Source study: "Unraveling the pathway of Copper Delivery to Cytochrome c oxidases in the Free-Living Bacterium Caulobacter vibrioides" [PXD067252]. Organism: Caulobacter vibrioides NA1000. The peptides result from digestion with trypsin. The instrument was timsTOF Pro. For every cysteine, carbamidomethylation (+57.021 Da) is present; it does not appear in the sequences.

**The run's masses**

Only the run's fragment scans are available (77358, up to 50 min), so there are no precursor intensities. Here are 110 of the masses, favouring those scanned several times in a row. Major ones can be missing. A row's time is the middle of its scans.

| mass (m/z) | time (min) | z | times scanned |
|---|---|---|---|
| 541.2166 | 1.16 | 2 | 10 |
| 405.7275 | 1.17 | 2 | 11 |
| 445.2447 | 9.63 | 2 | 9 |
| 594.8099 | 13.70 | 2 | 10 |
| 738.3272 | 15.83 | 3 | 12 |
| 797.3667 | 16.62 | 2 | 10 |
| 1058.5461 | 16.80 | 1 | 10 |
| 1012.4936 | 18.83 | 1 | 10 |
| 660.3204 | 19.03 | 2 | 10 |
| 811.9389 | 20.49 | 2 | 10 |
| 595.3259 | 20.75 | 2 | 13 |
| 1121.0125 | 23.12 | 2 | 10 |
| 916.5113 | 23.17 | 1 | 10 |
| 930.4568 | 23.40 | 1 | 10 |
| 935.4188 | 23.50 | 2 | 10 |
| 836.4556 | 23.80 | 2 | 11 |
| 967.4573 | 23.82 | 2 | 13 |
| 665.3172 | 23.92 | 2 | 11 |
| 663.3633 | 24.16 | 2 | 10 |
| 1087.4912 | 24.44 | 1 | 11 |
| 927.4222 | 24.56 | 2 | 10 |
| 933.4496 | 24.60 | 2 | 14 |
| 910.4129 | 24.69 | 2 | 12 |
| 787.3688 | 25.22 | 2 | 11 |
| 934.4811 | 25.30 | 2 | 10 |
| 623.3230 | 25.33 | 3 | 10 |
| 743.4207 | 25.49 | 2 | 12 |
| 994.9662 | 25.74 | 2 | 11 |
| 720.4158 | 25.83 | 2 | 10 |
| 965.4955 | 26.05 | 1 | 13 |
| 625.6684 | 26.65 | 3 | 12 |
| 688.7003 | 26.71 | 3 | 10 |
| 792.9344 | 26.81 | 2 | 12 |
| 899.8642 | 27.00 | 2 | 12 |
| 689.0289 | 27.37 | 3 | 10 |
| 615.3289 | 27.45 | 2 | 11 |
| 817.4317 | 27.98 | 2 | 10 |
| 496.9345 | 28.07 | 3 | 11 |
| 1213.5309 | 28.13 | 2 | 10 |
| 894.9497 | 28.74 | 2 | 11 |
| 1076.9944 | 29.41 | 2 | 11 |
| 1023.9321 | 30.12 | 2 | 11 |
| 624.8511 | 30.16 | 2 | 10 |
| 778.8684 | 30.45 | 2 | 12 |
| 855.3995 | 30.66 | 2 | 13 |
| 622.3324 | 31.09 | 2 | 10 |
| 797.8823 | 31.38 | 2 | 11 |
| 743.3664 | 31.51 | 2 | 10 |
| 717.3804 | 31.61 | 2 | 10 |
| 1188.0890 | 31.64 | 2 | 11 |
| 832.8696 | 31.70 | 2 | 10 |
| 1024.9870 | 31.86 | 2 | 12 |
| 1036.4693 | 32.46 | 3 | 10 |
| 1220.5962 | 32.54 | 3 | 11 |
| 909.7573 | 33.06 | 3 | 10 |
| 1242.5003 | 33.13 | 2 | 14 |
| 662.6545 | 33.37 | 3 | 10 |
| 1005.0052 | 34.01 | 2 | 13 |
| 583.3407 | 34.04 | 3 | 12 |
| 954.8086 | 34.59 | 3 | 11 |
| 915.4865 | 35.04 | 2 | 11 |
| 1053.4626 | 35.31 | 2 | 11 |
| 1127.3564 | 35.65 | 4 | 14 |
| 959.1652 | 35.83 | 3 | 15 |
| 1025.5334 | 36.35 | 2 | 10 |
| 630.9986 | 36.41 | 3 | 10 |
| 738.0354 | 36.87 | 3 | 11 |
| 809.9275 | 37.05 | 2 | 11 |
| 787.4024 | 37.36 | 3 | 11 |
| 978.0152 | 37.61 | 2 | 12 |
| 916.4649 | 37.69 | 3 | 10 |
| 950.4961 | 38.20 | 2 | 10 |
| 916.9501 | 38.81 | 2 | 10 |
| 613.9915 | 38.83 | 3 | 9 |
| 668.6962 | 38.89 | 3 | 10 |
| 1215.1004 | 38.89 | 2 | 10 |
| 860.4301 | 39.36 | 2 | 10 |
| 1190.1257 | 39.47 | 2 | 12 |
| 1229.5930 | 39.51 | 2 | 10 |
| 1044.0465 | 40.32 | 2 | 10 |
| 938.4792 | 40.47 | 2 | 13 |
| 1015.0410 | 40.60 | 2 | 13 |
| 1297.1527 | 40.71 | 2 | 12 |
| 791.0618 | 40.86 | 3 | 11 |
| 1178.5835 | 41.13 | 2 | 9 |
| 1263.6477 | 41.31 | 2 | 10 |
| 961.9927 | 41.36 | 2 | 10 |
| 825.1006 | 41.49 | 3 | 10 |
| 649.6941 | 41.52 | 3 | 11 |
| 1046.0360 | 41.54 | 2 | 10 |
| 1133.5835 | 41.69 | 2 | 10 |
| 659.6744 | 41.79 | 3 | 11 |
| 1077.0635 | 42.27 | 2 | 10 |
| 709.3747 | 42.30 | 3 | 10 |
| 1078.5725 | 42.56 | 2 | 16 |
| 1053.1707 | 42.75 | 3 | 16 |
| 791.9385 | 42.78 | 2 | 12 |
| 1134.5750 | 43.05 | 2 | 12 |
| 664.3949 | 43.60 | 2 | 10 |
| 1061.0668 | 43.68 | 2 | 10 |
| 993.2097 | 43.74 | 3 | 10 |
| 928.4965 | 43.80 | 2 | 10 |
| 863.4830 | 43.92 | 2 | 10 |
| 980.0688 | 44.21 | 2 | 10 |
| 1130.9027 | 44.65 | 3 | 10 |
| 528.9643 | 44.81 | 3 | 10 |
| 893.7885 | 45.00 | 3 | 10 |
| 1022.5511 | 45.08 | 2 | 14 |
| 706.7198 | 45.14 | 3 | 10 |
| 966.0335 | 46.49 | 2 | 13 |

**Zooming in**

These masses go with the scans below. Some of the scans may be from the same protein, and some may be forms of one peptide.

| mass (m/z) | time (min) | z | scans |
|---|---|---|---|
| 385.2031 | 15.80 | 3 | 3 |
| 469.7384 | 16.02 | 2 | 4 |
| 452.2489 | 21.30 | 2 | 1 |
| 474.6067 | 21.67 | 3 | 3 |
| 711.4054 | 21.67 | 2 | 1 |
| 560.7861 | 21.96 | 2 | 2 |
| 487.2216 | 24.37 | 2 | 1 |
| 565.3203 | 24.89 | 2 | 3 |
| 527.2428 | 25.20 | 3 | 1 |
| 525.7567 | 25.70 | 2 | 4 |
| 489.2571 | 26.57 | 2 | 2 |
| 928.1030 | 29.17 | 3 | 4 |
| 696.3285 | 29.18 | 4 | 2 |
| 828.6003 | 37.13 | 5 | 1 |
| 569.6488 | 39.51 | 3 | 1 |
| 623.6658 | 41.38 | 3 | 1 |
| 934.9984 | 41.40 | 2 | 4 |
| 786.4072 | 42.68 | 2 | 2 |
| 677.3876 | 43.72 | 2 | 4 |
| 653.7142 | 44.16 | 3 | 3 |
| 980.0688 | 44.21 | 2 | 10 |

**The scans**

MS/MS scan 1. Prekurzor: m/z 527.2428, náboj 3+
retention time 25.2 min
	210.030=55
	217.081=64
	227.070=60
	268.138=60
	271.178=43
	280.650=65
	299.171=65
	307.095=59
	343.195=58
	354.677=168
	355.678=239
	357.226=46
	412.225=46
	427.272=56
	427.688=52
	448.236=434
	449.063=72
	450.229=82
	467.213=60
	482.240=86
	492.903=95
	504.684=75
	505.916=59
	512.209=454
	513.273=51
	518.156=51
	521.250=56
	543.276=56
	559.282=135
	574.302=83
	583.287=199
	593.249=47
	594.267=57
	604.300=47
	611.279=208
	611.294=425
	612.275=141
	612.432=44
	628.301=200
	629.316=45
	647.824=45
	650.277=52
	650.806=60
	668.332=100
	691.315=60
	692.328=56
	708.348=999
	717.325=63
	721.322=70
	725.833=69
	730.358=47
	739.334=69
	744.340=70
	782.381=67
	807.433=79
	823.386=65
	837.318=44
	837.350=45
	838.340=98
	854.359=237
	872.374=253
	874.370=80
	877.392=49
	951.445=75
Peak labels:
217.08  a2
227.07  b2-H2O
271.18  y2-NH3
354.68  y5 2+
427.69  b7-H2O 2+
448.24  y3
467.21  y7-H2O 2+
512.21  b4-H2O
521.25  parent-H2O 3+
594.27  y4-NH3
611.28  b5-H2O
611.29  y4
668.33  y10 2+
691.32  y5-NH3
708.35  y5
717.33  y11-NH3 2+
725.83  y11 2+
739.33  b6-H2O
823.39  y6
854.36  b7-H2O
872.37  b7
951.45  y7
First choice: EDERVQDPYCLR - 99%
From: Histidine ammonia-lyase (hutH, B8H2S1)

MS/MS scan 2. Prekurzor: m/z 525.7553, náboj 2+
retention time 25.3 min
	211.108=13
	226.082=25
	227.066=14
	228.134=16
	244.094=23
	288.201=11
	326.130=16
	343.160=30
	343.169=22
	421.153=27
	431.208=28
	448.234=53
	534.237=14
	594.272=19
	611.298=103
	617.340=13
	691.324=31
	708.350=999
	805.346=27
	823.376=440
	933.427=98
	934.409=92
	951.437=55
Compared with scan 1, this peptide measures about 529.21 Da lighter. Shared peaks include scan 1's y3, y4, y5, y6 and y7. Shifted by that mass: scan 1's b7 to 343.16 (b3 here).
Peak labels:
211.11  b2-NH3
228.13  b2
244.09  int. QD
288.20  y2
326.13  b3-NH3
343.16  b3
421.15  int. PYC
431.21  y3-NH3
448.23  y3
534.24  int. PYCL
594.27  y4-NH3
611.30  y4
691.32  y5-NH3
708.35  y5
823.38  y6
933.43  y7-H2O
934.41  y7-NH3
951.44  y7
First choice: VQDPYCLR - 99%
From: Histidine ammonia-lyase (hutH, B8H2S1)

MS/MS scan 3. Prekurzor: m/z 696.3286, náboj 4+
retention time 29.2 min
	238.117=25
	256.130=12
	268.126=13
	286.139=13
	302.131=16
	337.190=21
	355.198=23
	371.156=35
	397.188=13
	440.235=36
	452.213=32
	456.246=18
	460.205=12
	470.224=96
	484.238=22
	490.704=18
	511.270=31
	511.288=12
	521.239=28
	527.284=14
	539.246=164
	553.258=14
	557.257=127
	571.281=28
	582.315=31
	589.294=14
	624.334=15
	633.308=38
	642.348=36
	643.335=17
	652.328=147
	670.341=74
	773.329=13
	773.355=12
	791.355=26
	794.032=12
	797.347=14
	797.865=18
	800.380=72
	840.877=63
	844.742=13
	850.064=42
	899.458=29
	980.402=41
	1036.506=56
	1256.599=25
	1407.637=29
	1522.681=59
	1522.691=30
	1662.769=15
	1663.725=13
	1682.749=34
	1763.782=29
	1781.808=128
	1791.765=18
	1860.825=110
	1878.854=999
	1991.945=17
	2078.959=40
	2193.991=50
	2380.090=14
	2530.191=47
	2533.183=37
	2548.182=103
Peak labels:
238.12  int. PAS-H2O
256.13  int. PAS
268.13  int. PTS-H2O
286.14  int. PTS
302.13  int. SVD
355.20  int. PASV
440.24  y4
470.22  y13 3+
511.27  y5
557.26  int. PASVDS
571.28  b6-H2O
582.32  y6
589.29  b6
773.36  b8-H2O
791.36  b8
794.03  y23 3+
800.38  y8
840.88  y16 2+
850.06  y25 3+
899.46  y9
1036.51  y10
1522.68  y14
1663.73  y16-NH3
1763.78  y17-H2O
1781.81  y17
1860.83  y18-H2O
1878.85  y18
1991.95  y19
2078.96  y20
2193.99  y21
2380.09  y23
2530.19  y25-H2O
2548.18  y25
First choice: AYPASVDSIPTSANQEDHVSMAAHGAR - 99%
From: Histidine ammonia-lyase (hutH, B8H2S1)

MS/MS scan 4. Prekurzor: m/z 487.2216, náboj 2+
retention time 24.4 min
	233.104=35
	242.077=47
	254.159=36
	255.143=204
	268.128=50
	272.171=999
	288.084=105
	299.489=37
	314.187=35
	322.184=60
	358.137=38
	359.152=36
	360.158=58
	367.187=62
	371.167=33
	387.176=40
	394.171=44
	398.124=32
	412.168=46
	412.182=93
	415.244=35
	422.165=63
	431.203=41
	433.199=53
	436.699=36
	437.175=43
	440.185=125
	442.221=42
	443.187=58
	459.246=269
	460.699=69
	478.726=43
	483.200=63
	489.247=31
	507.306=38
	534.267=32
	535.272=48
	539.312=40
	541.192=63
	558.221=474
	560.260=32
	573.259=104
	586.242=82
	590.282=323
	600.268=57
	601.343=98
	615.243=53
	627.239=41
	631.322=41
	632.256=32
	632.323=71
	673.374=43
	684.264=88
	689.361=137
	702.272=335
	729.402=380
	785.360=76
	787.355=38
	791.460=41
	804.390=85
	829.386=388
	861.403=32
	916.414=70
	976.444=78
Peak labels:
242.08  b3-H2O
254.16  y2-H2O
255.14  y2-NH3
272.17  y2
360.16  int. PFD
422.17  b5-H2O
534.27  y4
631.32  y5
684.26  b7-H2O
702.27  b7
829.39  y7
916.41  y8
First choice: GSDT[Dehydrated]PFDPR - 65%; else GSD[Dehydrated]TPFDPR - 25%
The doubt is over which residue is modified.
From: Histidine ammonia-lyase (hutH, B8H2S1)

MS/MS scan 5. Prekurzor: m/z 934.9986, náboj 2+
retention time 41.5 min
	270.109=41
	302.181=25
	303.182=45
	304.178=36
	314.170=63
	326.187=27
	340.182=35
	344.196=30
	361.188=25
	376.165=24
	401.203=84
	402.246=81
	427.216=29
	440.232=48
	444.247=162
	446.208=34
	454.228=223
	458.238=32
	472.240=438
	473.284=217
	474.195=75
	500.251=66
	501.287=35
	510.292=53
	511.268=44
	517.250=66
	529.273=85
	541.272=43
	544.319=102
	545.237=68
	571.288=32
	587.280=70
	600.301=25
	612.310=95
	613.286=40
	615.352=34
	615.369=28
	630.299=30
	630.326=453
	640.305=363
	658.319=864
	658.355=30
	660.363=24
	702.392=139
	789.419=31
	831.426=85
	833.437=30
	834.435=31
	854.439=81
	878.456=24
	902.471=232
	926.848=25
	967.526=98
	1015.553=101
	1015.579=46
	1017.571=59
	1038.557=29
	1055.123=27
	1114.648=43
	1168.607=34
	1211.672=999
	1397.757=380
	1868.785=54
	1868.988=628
Peak labels:
303.18  y2
314.17  b3
401.20  b4
402.25  y3
444.25  a5
454.23  b5-H2O
472.24  b5
473.28  y4
474.20  int. ESAW
510.29  int. PVIAE
544.32  y5
615.35  y6
630.33  a6
640.31  b6-H2O
658.32  b6
702.39  y7
831.43  y8
854.44  b8
878.46  y17 2+
902.47  y9
967.53  b9
1015.55  y10
1038.56  b10
1211.67  y12
1397.76  y13
1868.99  parent
First choice: LAESAWPVIAESAAAVQR - 99%
From: Histidine ammonia-lyase (hutH, B8H2S1)

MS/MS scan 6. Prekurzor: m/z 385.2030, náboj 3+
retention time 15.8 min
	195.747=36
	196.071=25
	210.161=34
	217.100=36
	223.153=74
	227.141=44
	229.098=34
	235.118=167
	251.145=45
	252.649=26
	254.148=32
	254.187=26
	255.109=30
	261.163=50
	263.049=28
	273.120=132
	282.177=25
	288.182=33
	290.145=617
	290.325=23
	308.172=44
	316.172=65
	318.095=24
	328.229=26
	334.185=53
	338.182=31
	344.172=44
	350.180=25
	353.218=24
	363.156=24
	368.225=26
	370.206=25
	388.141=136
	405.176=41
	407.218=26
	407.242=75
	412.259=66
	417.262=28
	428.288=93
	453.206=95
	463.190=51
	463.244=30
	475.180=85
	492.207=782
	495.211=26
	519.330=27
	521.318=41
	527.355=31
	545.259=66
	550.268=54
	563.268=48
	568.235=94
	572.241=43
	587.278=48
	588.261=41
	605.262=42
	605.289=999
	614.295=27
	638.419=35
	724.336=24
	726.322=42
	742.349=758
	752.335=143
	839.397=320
Peak labels:
235.12  int. PH
273.12  y2-NH3
290.15  y2
318.10  int. SDD
338.18  int. HLS
388.14  y3-NH3
405.18  y3
412.26  b4
453.21  int. HLSD
475.18  y4-NH3
492.21  y4
587.28  y5-H2O
588.26  y5-NH3
605.29  y5
724.34  y6-H2O
742.35  y6
839.40  y7
First choice: SKVPHLSDDR - 99%
From: Histidine ammonia-lyase (hutH, B8H2S1)

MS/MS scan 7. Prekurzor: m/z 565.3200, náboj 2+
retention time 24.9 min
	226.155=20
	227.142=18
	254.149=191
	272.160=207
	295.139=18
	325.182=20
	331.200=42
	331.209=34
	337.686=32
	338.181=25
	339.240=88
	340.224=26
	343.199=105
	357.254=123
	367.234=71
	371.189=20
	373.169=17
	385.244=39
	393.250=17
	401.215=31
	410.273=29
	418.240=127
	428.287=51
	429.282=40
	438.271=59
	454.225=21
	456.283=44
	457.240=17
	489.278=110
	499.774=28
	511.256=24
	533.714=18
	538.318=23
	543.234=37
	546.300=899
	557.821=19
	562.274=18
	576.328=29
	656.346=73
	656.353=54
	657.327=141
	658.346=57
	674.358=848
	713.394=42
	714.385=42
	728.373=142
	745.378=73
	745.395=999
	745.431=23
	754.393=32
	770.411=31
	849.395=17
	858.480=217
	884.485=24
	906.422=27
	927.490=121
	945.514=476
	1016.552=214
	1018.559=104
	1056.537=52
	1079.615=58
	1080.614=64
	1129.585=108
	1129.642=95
Peak labels:
254.15  b3-H2O
272.16  b3
331.21  y3
337.69  y7 2+
343.20  int. ASLA
367.23  b4-H2O
385.24  b4
401.22  y4-NH3
418.24  y4
428.29  a5
438.27  b5-H2O
456.28  b5
489.28  y5
499.77  y11-H2O 2+
546.30  y6
656.35  y7-H2O
657.33  y7-NH3
674.36  y7
728.37  y8-NH3
745.40  y8
858.48  y9
927.49  y10-H2O
945.51  y10
1016.55  y11
First choice: LASLAQGASGVR - 99%
From: Histidine ammonia-lyase (hutH, B8H2S1)

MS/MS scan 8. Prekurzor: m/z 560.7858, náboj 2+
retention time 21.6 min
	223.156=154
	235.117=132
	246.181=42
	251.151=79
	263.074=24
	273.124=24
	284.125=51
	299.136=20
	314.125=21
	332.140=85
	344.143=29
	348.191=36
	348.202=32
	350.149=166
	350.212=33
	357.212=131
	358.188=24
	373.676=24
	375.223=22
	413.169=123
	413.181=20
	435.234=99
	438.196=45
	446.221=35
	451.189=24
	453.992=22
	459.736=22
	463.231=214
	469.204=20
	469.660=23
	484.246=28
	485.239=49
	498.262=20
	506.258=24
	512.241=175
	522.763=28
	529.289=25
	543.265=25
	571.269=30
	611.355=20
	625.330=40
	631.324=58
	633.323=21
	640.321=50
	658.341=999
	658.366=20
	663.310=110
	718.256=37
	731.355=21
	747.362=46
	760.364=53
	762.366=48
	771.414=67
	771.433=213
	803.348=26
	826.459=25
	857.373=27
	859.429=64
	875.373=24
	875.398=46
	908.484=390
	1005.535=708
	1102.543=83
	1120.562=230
Peak labels:
223.16  int. HI-CO
235.12  int. PH
246.18  y2
251.15  int. HI
284.13  int. PAD
332.14  b3-H2O
344.14  int. DEV
348.20  int. PHI
350.15  b3
357.21  y3-H2O
373.68  b7 2+
375.22  y3
413.17  int. PADE
435.23  a4
438.20  b8 2+
463.23  b4
631.32  b6
640.32  y6-H2O
658.34  y6
771.43  y7
857.37  b8-H2O
875.40  b8
908.48  y8
1005.54  y9
1120.56  parent
First choice: DPHIPADEVK - 99%
From: Carboxymethylenebutenolidase (CCNA_00511, A0A0H3C611)

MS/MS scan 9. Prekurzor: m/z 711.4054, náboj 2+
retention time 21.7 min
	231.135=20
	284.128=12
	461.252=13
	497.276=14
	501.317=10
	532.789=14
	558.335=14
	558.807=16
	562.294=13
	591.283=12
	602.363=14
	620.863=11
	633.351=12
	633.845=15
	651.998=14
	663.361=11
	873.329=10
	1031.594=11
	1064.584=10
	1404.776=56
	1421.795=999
Peak labels:
461.25  b8 2+
501.32  y5
558.81  b11-H2O 2+
602.36  y6
633.35  y12 2+
1421.80  parent
First choice: RHVGQIETAAALR - 90%
From: Histidine ammonia-lyase (hutH, B8H2S1)

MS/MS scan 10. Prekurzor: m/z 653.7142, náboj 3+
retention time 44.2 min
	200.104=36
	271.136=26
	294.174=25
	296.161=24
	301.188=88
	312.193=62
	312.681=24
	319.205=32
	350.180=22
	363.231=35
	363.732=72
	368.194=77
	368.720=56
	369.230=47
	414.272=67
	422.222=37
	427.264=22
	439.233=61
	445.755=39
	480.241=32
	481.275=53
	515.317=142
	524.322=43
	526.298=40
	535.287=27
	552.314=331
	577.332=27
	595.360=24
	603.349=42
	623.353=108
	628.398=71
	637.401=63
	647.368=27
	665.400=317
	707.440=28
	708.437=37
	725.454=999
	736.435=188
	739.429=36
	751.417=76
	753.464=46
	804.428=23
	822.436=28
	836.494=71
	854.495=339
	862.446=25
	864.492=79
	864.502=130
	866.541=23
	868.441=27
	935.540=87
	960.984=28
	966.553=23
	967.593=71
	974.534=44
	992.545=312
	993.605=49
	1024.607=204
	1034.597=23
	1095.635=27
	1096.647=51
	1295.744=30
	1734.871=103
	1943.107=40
Peak labels:
200.10  int. AQ
301.19  y3
312.19  int. PLT
363.23  y7 2+
368.19  int. PAAQ
414.27  y4
439.23  int. PAAQA
481.28  b5
515.32  y5
524.32  a6
535.29  b6-NH3
552.31  b6
603.35  y12-H2O 2+
628.40  y6
637.40  a7
665.40  b7
707.44  y7-H2O
708.44  y7-NH3
725.45  y7
736.44  b8
836.49  y8-H2O
854.50  y8
864.49  b9
935.54  b10
967.59  y9
974.53  b11-H2O
992.55  b11
1024.61  y10
1095.64  y11
First choice: LPAAQALAQAGLEPLTLGPK - 99%
From: Histidine ammonia-lyase (hutH, B8H2S1)

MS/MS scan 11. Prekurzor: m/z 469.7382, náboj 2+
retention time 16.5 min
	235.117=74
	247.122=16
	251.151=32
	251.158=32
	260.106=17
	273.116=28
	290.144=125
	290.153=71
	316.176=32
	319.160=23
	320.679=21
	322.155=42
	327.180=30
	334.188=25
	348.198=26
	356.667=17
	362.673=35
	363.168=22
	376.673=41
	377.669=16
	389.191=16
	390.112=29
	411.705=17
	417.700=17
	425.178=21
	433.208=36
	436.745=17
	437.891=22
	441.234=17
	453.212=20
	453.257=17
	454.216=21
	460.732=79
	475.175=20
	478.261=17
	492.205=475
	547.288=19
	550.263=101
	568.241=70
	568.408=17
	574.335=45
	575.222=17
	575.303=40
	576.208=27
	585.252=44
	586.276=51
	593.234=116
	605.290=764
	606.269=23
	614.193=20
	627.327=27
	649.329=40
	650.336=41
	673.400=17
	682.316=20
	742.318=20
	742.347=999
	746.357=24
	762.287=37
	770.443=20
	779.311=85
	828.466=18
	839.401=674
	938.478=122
Compared with scan 6, the neutral mass is about 215.13 Da lighter. The peaks in common include scan 6's y2, y4, y5, y6 and y7.
Peak labels:
235.12  int. PH
251.15  int. HL
273.12  y2-NH3
290.14  y2
316.18  b3-H2O
334.19  b3
362.67  y6-H2O 2+
363.17  y6-NH3 2+
453.21  int. HLSD
460.73  parent-H2O 2+
475.18  y4-NH3
492.21  y4
550.26  int. PHLSD
605.29  y5
649.33  b6
742.35  y6
839.40  y7
First choice: VPHLSDDR - 99%
From: Histidine ammonia-lyase (hutH, B8H2S1)

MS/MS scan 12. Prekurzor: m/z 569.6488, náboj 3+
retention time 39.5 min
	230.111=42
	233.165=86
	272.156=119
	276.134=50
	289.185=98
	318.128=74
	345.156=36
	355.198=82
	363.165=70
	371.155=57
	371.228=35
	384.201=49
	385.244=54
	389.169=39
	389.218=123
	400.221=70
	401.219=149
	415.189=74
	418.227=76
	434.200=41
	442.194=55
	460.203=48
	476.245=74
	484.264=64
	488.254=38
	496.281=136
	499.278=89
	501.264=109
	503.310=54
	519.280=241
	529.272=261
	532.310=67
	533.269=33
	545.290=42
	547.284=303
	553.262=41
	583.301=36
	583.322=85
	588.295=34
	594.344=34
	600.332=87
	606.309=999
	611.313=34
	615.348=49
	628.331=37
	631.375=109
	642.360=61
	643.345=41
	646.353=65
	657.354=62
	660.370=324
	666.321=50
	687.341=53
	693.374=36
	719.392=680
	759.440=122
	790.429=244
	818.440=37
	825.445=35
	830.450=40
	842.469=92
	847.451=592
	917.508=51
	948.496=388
Peak labels:
230.11  int. TGA
233.17  a2
272.16  y3-NH3
276.13  int. FQ
289.19  y3
318.13  int. STE
345.16  int. FQS-H2O
363.17  int. FQS
371.23  int. SALV
385.24  int. ALVT
389.17  int. STEA
389.22  b3
400.22  y4-H2O
418.23  y4
434.20  int. FQSA
476.25  b4
501.26  y5-H2O
519.28  y5
529.27  b5-H2O
547.28  b5
588.30  y6-H2O
606.31  y6
642.36  b6-H2O
643.35  b6-NH3
660.37  b6
719.39  y7
759.44  b7
790.43  y8
842.47  b8-H2O
847.45  y9
917.51  b9
948.50  y10
First choice: LFQSALVTGALSTEAAK - 99%
From: Histidine ammonia-lyase (hutH, B8H2S1)

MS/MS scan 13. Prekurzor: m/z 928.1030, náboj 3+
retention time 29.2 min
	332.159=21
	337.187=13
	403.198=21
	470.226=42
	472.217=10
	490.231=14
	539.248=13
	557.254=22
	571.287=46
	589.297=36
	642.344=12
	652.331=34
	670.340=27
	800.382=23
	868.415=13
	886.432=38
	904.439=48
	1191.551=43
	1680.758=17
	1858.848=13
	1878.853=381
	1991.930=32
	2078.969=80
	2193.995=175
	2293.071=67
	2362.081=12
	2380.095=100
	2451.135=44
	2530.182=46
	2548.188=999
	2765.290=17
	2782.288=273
The same neutral mass as scan 3, at another charge and at about the same time. Recurring here: scan 3's b6, y8, y18, y19, y20, y21, y23 and y25.
Peak labels:
332.16  b3
403.20  b4
470.23  int. PASVD
472.22  b5-H2O
490.23  b5
557.25  int. PASVDS
571.29  b6-H2O
589.30  b6
800.38  y8
886.43  b9-H2O
904.44  b9
1680.76  y16
1878.85  y18
1991.93  y19
2078.97  y20
2194.00  y21
2293.07  y22
2362.08  y23-H2O
2380.10  y23
2451.14  y24
2530.18  y25-H2O
2548.19  y25
2782.29  parent
First choice: AYPASVDSIPTSANQEDHVSMAAHGAR - 90%
From: Histidine ammonia-lyase (hutH, B8H2S1)

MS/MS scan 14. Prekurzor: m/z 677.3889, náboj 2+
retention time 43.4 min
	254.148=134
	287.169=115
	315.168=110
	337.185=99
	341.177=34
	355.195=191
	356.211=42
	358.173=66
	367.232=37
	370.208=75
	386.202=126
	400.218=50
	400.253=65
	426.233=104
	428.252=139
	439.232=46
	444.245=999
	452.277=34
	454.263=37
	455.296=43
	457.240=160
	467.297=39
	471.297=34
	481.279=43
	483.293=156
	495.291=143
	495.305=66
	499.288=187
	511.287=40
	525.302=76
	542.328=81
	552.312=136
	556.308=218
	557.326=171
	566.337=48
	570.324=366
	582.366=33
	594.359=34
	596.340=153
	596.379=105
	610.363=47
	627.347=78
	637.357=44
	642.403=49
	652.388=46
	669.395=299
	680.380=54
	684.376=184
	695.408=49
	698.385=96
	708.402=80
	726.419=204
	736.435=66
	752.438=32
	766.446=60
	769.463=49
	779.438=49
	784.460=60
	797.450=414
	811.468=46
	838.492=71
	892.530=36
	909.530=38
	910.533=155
Peak labels:
254.15  int. PGV
287.17  a4
315.17  b4
355.20  int. PGVT
367.23  int. LPGV
400.25  a5
426.23  y5-H2O
428.25  b5
444.25  y5
481.28  b6-H2O
499.29  b6
542.33  a7
552.31  b7-H2O
557.33  y6
570.32  b7
610.36  y7-H2O
669.40  b8
708.40  b9-H2O
726.42  b9
766.45  y9-H2O
779.44  b10-H2O
784.46  y9
797.45  b10
892.53  b11-H2O
910.53  b11
First choice: SGAVIAAVGALPGVTA - 99%
From: Histidine ammonia-lyase (hutH, B8H2S1)

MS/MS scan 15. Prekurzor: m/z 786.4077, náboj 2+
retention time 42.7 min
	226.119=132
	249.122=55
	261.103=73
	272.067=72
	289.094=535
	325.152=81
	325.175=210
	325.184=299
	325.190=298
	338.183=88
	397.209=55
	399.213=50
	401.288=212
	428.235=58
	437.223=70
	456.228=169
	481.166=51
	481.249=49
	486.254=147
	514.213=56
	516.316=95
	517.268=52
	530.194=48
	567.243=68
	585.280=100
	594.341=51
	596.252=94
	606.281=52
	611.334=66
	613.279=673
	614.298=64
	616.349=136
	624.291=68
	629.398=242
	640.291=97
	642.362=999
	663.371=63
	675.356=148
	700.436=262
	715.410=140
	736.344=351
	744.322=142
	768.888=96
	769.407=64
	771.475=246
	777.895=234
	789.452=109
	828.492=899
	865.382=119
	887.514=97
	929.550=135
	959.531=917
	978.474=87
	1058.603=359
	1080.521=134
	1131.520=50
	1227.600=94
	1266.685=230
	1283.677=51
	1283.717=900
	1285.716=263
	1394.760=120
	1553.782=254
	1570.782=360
Peak labels:
226.12  int. QP
261.10  a2
272.07  b2-NH3
289.09  b2
325.19  int. PQV
401.29  y3
456.23  int. PQVM
514.21  b4
516.32  y4
585.28  a5
596.25  b5-NH3
613.28  b5
629.40  y5
642.36  y12 2+
700.44  y6
744.32  b6
771.48  y7
777.90  parent-NH3 2+
828.49  y8
959.53  y9
1058.60  y10
1266.69  y12-NH3
1283.72  y12
1394.76  y13-NH3
First choice: CQPQVMGAALDILR - 99%
From: Histidine ammonia-lyase (hutH, B8H2S1)

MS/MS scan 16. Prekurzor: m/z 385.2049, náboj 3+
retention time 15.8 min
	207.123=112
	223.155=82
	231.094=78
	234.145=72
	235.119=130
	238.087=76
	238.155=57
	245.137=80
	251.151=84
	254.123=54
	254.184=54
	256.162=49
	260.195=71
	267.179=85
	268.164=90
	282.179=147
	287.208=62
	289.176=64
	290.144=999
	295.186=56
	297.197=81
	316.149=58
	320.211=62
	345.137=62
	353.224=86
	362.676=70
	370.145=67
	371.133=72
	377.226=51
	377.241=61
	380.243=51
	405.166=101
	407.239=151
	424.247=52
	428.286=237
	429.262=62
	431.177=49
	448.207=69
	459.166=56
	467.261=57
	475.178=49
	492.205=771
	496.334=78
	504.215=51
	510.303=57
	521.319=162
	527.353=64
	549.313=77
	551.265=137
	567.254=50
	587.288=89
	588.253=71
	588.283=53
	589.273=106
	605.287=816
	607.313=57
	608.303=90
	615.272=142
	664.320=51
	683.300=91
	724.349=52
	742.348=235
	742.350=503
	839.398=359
The same precursor as scan 6 and at about the same time. Recurring here: that scan's y2, y3, y4, y5, y6 and y7.
Peak labels:
207.12  int. PH-CO
223.16  int. HL-CO
235.12  int. PH
251.15  int. HL
287.21  a3
290.14  y2
297.20  b3-H2O
316.15  int. LSD
362.68  y6-H2O 2+
405.17  y3
431.18  int. LSDD
475.18  y4-NH3
492.21  y4
521.32  a5
549.31  b5
588.25  y5-NH3
605.29  y5
742.35  y6
839.40  y7
First choice: SKVPHLSDDR - 99%
From: Histidine ammonia-lyase (hutH, B8H2S1)

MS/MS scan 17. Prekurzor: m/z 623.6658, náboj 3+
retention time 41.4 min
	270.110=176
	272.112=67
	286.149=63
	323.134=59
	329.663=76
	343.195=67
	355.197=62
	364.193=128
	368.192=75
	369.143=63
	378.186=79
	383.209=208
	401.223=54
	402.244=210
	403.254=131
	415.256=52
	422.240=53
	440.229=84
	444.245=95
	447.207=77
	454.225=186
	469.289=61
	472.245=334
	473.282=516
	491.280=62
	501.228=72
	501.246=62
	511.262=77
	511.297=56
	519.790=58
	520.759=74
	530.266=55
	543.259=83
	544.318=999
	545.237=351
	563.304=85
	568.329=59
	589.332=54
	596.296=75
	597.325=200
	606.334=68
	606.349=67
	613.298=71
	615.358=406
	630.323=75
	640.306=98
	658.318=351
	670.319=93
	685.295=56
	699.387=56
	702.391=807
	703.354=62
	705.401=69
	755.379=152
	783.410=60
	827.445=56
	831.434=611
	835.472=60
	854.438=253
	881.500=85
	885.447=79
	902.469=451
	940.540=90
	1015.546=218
Same neutral mass as scan 5, in a different charge state and at about the same time. The peaks in common include scan 5's y3, y4, y5, y6, y7, y8, y9 and y10.
Peak labels:
286.15  y2-NH3
383.21  int. WPV
402.24  y3
444.25  a5
454.23  b5-H2O
472.25  b5
473.28  y4
544.32  y5
597.33  y12-H2O 2+
606.33  y12 2+
615.36  y6
630.32  a6
640.31  b6-H2O
658.32  b6
699.39  y13 2+
702.39  y7
755.38  b7
831.43  y8
854.44  b8
885.45  y9-NH3
902.47  y9
1015.55  y10
First choice: LAESAWPVIAESAAAVQR - 99%
From: Histidine ammonia-lyase (hutH, B8H2S1)

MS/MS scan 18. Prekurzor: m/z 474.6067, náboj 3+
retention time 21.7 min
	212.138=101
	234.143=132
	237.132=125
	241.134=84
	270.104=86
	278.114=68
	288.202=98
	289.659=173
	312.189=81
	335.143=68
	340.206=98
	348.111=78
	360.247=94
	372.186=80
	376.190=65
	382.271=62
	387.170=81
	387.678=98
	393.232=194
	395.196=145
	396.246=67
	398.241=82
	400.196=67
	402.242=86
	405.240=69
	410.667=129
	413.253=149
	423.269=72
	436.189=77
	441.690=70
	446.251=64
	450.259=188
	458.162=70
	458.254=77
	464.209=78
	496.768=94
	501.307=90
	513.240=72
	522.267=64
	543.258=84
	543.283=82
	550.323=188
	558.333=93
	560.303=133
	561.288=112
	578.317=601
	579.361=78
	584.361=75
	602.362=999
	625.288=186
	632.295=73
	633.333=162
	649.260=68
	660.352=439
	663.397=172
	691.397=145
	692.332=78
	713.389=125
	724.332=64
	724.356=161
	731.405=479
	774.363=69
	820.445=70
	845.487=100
Peak labels:
237.13  int. HV
288.20  y2
289.66  b5 2+
393.23  b3
398.24  int. VGQI
413.25  y4-NH3
450.26  b4
496.77  b9 2+
501.31  y5
550.32  a5
560.30  b5-H2O
561.29  b5-NH3
578.32  b5
584.36  y6-H2O
602.36  y6
691.40  b6
713.39  y7-H2O
731.41  y7
820.45  b7
First choice: RHVGQIETAAALR - 99%
From: Histidine ammonia-lyase (hutH, B8H2S1)

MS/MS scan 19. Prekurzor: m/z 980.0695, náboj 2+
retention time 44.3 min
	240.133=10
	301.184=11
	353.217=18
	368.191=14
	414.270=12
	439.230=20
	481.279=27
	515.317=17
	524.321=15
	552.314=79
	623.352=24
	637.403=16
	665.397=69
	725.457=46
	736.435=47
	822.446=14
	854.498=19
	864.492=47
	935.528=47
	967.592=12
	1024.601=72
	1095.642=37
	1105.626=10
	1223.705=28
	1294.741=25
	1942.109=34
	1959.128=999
Same neutral mass as scan 10, in a different charge state and at about the same time. Recurring here: scan 10's y3, y4, y5, y7, y8, y9, y10 and y11.
Peak labels:
240.13  int. PAA
301.18  y3
353.22  b4
368.19  int. PAAQ
414.27  y4
439.23  int. PAAQA
481.28  b5
515.32  y5
524.32  a6
552.31  b6
637.40  a7
665.40  b7
725.46  y7
736.44  b8
854.50  y8
864.49  b9
935.53  b10
967.59  y9
1024.60  y10
1095.64  y11
1105.63  b12
1223.71  y12
1294.74  y13
1959.13  parent
First choice: LPAAQALAQAGLEPLTLGPK - 99%
From: Histidine ammonia-lyase (hutH, B8H2S1)

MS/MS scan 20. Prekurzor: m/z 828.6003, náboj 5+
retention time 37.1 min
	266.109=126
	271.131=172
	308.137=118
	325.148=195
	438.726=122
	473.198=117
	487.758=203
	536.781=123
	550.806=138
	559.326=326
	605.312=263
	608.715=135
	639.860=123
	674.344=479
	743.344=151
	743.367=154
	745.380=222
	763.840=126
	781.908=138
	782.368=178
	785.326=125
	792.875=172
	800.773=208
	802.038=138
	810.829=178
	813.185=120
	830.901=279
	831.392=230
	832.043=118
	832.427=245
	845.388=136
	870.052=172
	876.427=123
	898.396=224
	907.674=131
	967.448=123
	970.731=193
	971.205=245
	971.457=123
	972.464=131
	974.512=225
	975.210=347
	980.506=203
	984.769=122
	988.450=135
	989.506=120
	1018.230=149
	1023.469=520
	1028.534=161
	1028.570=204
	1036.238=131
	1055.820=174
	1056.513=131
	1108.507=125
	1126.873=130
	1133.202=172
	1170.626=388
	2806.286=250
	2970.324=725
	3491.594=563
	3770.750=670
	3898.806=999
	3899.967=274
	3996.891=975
Peak labels:
487.76  b10 2+
559.33  y5
674.34  y6
743.37  y14 2+
745.38  y7
898.40  y25 3+
974.51  b10
988.45  y18 2+
1023.47  y28 3+
1055.82  y29 3+
1170.63  b12
2806.29  y26
3996.89  y37
First choice: AAVQAAHPEVPVYIYESSGHGFNNDGRPDSDLADAELAR - 90%
From: Carboxymethylenebutenolidase (CCNA_00511, A0A0H3C611)

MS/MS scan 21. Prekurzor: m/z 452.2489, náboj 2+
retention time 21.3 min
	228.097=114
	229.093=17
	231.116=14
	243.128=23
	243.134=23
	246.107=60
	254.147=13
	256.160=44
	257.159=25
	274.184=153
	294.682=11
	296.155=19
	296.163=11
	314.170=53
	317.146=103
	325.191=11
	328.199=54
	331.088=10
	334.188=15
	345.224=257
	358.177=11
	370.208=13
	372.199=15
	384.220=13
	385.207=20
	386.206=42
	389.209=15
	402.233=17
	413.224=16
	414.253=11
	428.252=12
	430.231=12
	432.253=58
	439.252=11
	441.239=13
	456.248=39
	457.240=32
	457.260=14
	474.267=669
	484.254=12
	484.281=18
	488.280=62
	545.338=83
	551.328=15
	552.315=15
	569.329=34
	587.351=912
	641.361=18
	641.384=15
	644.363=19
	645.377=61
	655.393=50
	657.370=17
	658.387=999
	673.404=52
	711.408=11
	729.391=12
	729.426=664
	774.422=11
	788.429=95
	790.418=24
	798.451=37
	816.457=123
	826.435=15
Peak labels:
228.10  b3-H2O
243.13  int. LE
246.11  b3
257.16  y2-NH3
274.18  y2
296.16  int. ALE-H2O
314.17  int. ALE
317.15  b4
328.20  y3-NH3
345.22  y3
385.21  int. AALE
402.23  a5
430.23  b5
457.24  y4-NH3
474.27  y4
587.35  y5
641.36  y6-NH3
658.39  y6
711.41  y7-H2O
729.43  y7
798.45  y8-H2O
816.46  y8
First choice: SSAALEAVR - 99%
From: Histidine ammonia-lyase (hutH, B8H2S1)

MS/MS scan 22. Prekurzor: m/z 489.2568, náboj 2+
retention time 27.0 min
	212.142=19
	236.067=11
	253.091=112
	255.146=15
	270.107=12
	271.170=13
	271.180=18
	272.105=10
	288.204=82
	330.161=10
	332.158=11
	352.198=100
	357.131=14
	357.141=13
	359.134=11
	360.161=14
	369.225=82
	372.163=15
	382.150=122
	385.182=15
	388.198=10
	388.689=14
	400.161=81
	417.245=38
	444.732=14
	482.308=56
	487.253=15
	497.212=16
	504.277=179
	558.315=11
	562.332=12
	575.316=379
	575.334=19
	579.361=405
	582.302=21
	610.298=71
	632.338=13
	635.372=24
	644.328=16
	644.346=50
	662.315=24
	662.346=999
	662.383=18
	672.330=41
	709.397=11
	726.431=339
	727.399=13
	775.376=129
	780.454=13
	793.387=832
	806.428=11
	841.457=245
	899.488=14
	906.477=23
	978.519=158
Peak labels:
271.18  y2-NH3
288.20  y2
417.25  y3
444.73  y8-H2O 2+
487.25  y4-NH3
504.28  y4
575.32  y5
662.35  y6
775.38  y7-H2O
793.39  y7
906.48  y8
First choice: ALMSASEIR - 99%
From: Histidine ammonia-lyase (hutH, B8H2S1)
Looks chimeric with: HDFPLPPR (2+), giving b2 253.09, y3 369.23, b3 400.16, y4 482.31, b4 497.21, y5 579.36, b5 610.30, y6 726.43, y7 841.46

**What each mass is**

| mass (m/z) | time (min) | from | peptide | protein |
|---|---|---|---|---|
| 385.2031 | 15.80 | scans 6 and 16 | SKVPHLSDDR | hutH |
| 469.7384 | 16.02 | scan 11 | VPHLSDDR | hutH |
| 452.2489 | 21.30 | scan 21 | SSAALEAVR | hutH |
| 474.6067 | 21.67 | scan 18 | RHVGQIETAAALR | hutH |
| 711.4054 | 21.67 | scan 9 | RHVGQIETAAALR | hutH |
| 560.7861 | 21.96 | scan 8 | DPHIPADEVK | Carboxymethylenebutenolidase (A0A0H3C611) |
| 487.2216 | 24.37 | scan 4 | GSDT[Dehydrated]PFDPR (site uncertain) | hutH |
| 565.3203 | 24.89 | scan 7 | LASLAQGASGVR | hutH |
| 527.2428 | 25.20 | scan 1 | EDERVQDPYCLR | hutH |
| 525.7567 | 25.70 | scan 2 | VQDPYCLR | hutH |
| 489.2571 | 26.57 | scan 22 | ALMSASEIR | hutH |
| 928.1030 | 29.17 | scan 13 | AYPASVDSIPTSANQEDHVSMAAHGAR | hutH |
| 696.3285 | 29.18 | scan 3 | AYPASVDSIPTSANQEDHVSMAAHGAR | hutH |
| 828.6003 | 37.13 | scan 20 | AAVQAAHPEVPVYIYESSGHGFNNDGRPDSDLADAELAR | Carboxymethylenebutenolidase (A0A0H3C611) |
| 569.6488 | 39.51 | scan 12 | LFQSALVTGALSTEAAK | hutH |
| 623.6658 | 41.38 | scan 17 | LAESAWPVIAESAAAVQR | hutH |
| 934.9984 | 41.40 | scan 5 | LAESAWPVIAESAAAVQR | hutH |
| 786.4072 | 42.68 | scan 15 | CQPQVMGAALDILR | hutH |
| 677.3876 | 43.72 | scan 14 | SGAVIAAVGALPGVTA | hutH |
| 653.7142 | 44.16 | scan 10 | LPAAQALAQAGLEPLTLGPK | hutH |
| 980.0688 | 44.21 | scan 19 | LPAAQALAQAGLEPLTLGPK | hutH |

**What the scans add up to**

- Scans 1, 2, 3, 4, 5, 6, 7, 9, 10, 11, 12, 13, 14, 15, 16, 17, 18, 19, 21 and 22: 15 peptides of Histidine ammonia-lyase (hutH, B8H2S1). These scans cover residues 31-48, 108-119, 173-192, 218-243, 249-270, 276-301, 403-429, 461-469, 474-483 and 498-513 of its 513 residues.
- Scans 8 and 20: 2 peptides of Carboxymethylenebutenolidase (CCNA_00511, A0A0H3C611). These scans cover residues 165-213 of its 226 residues.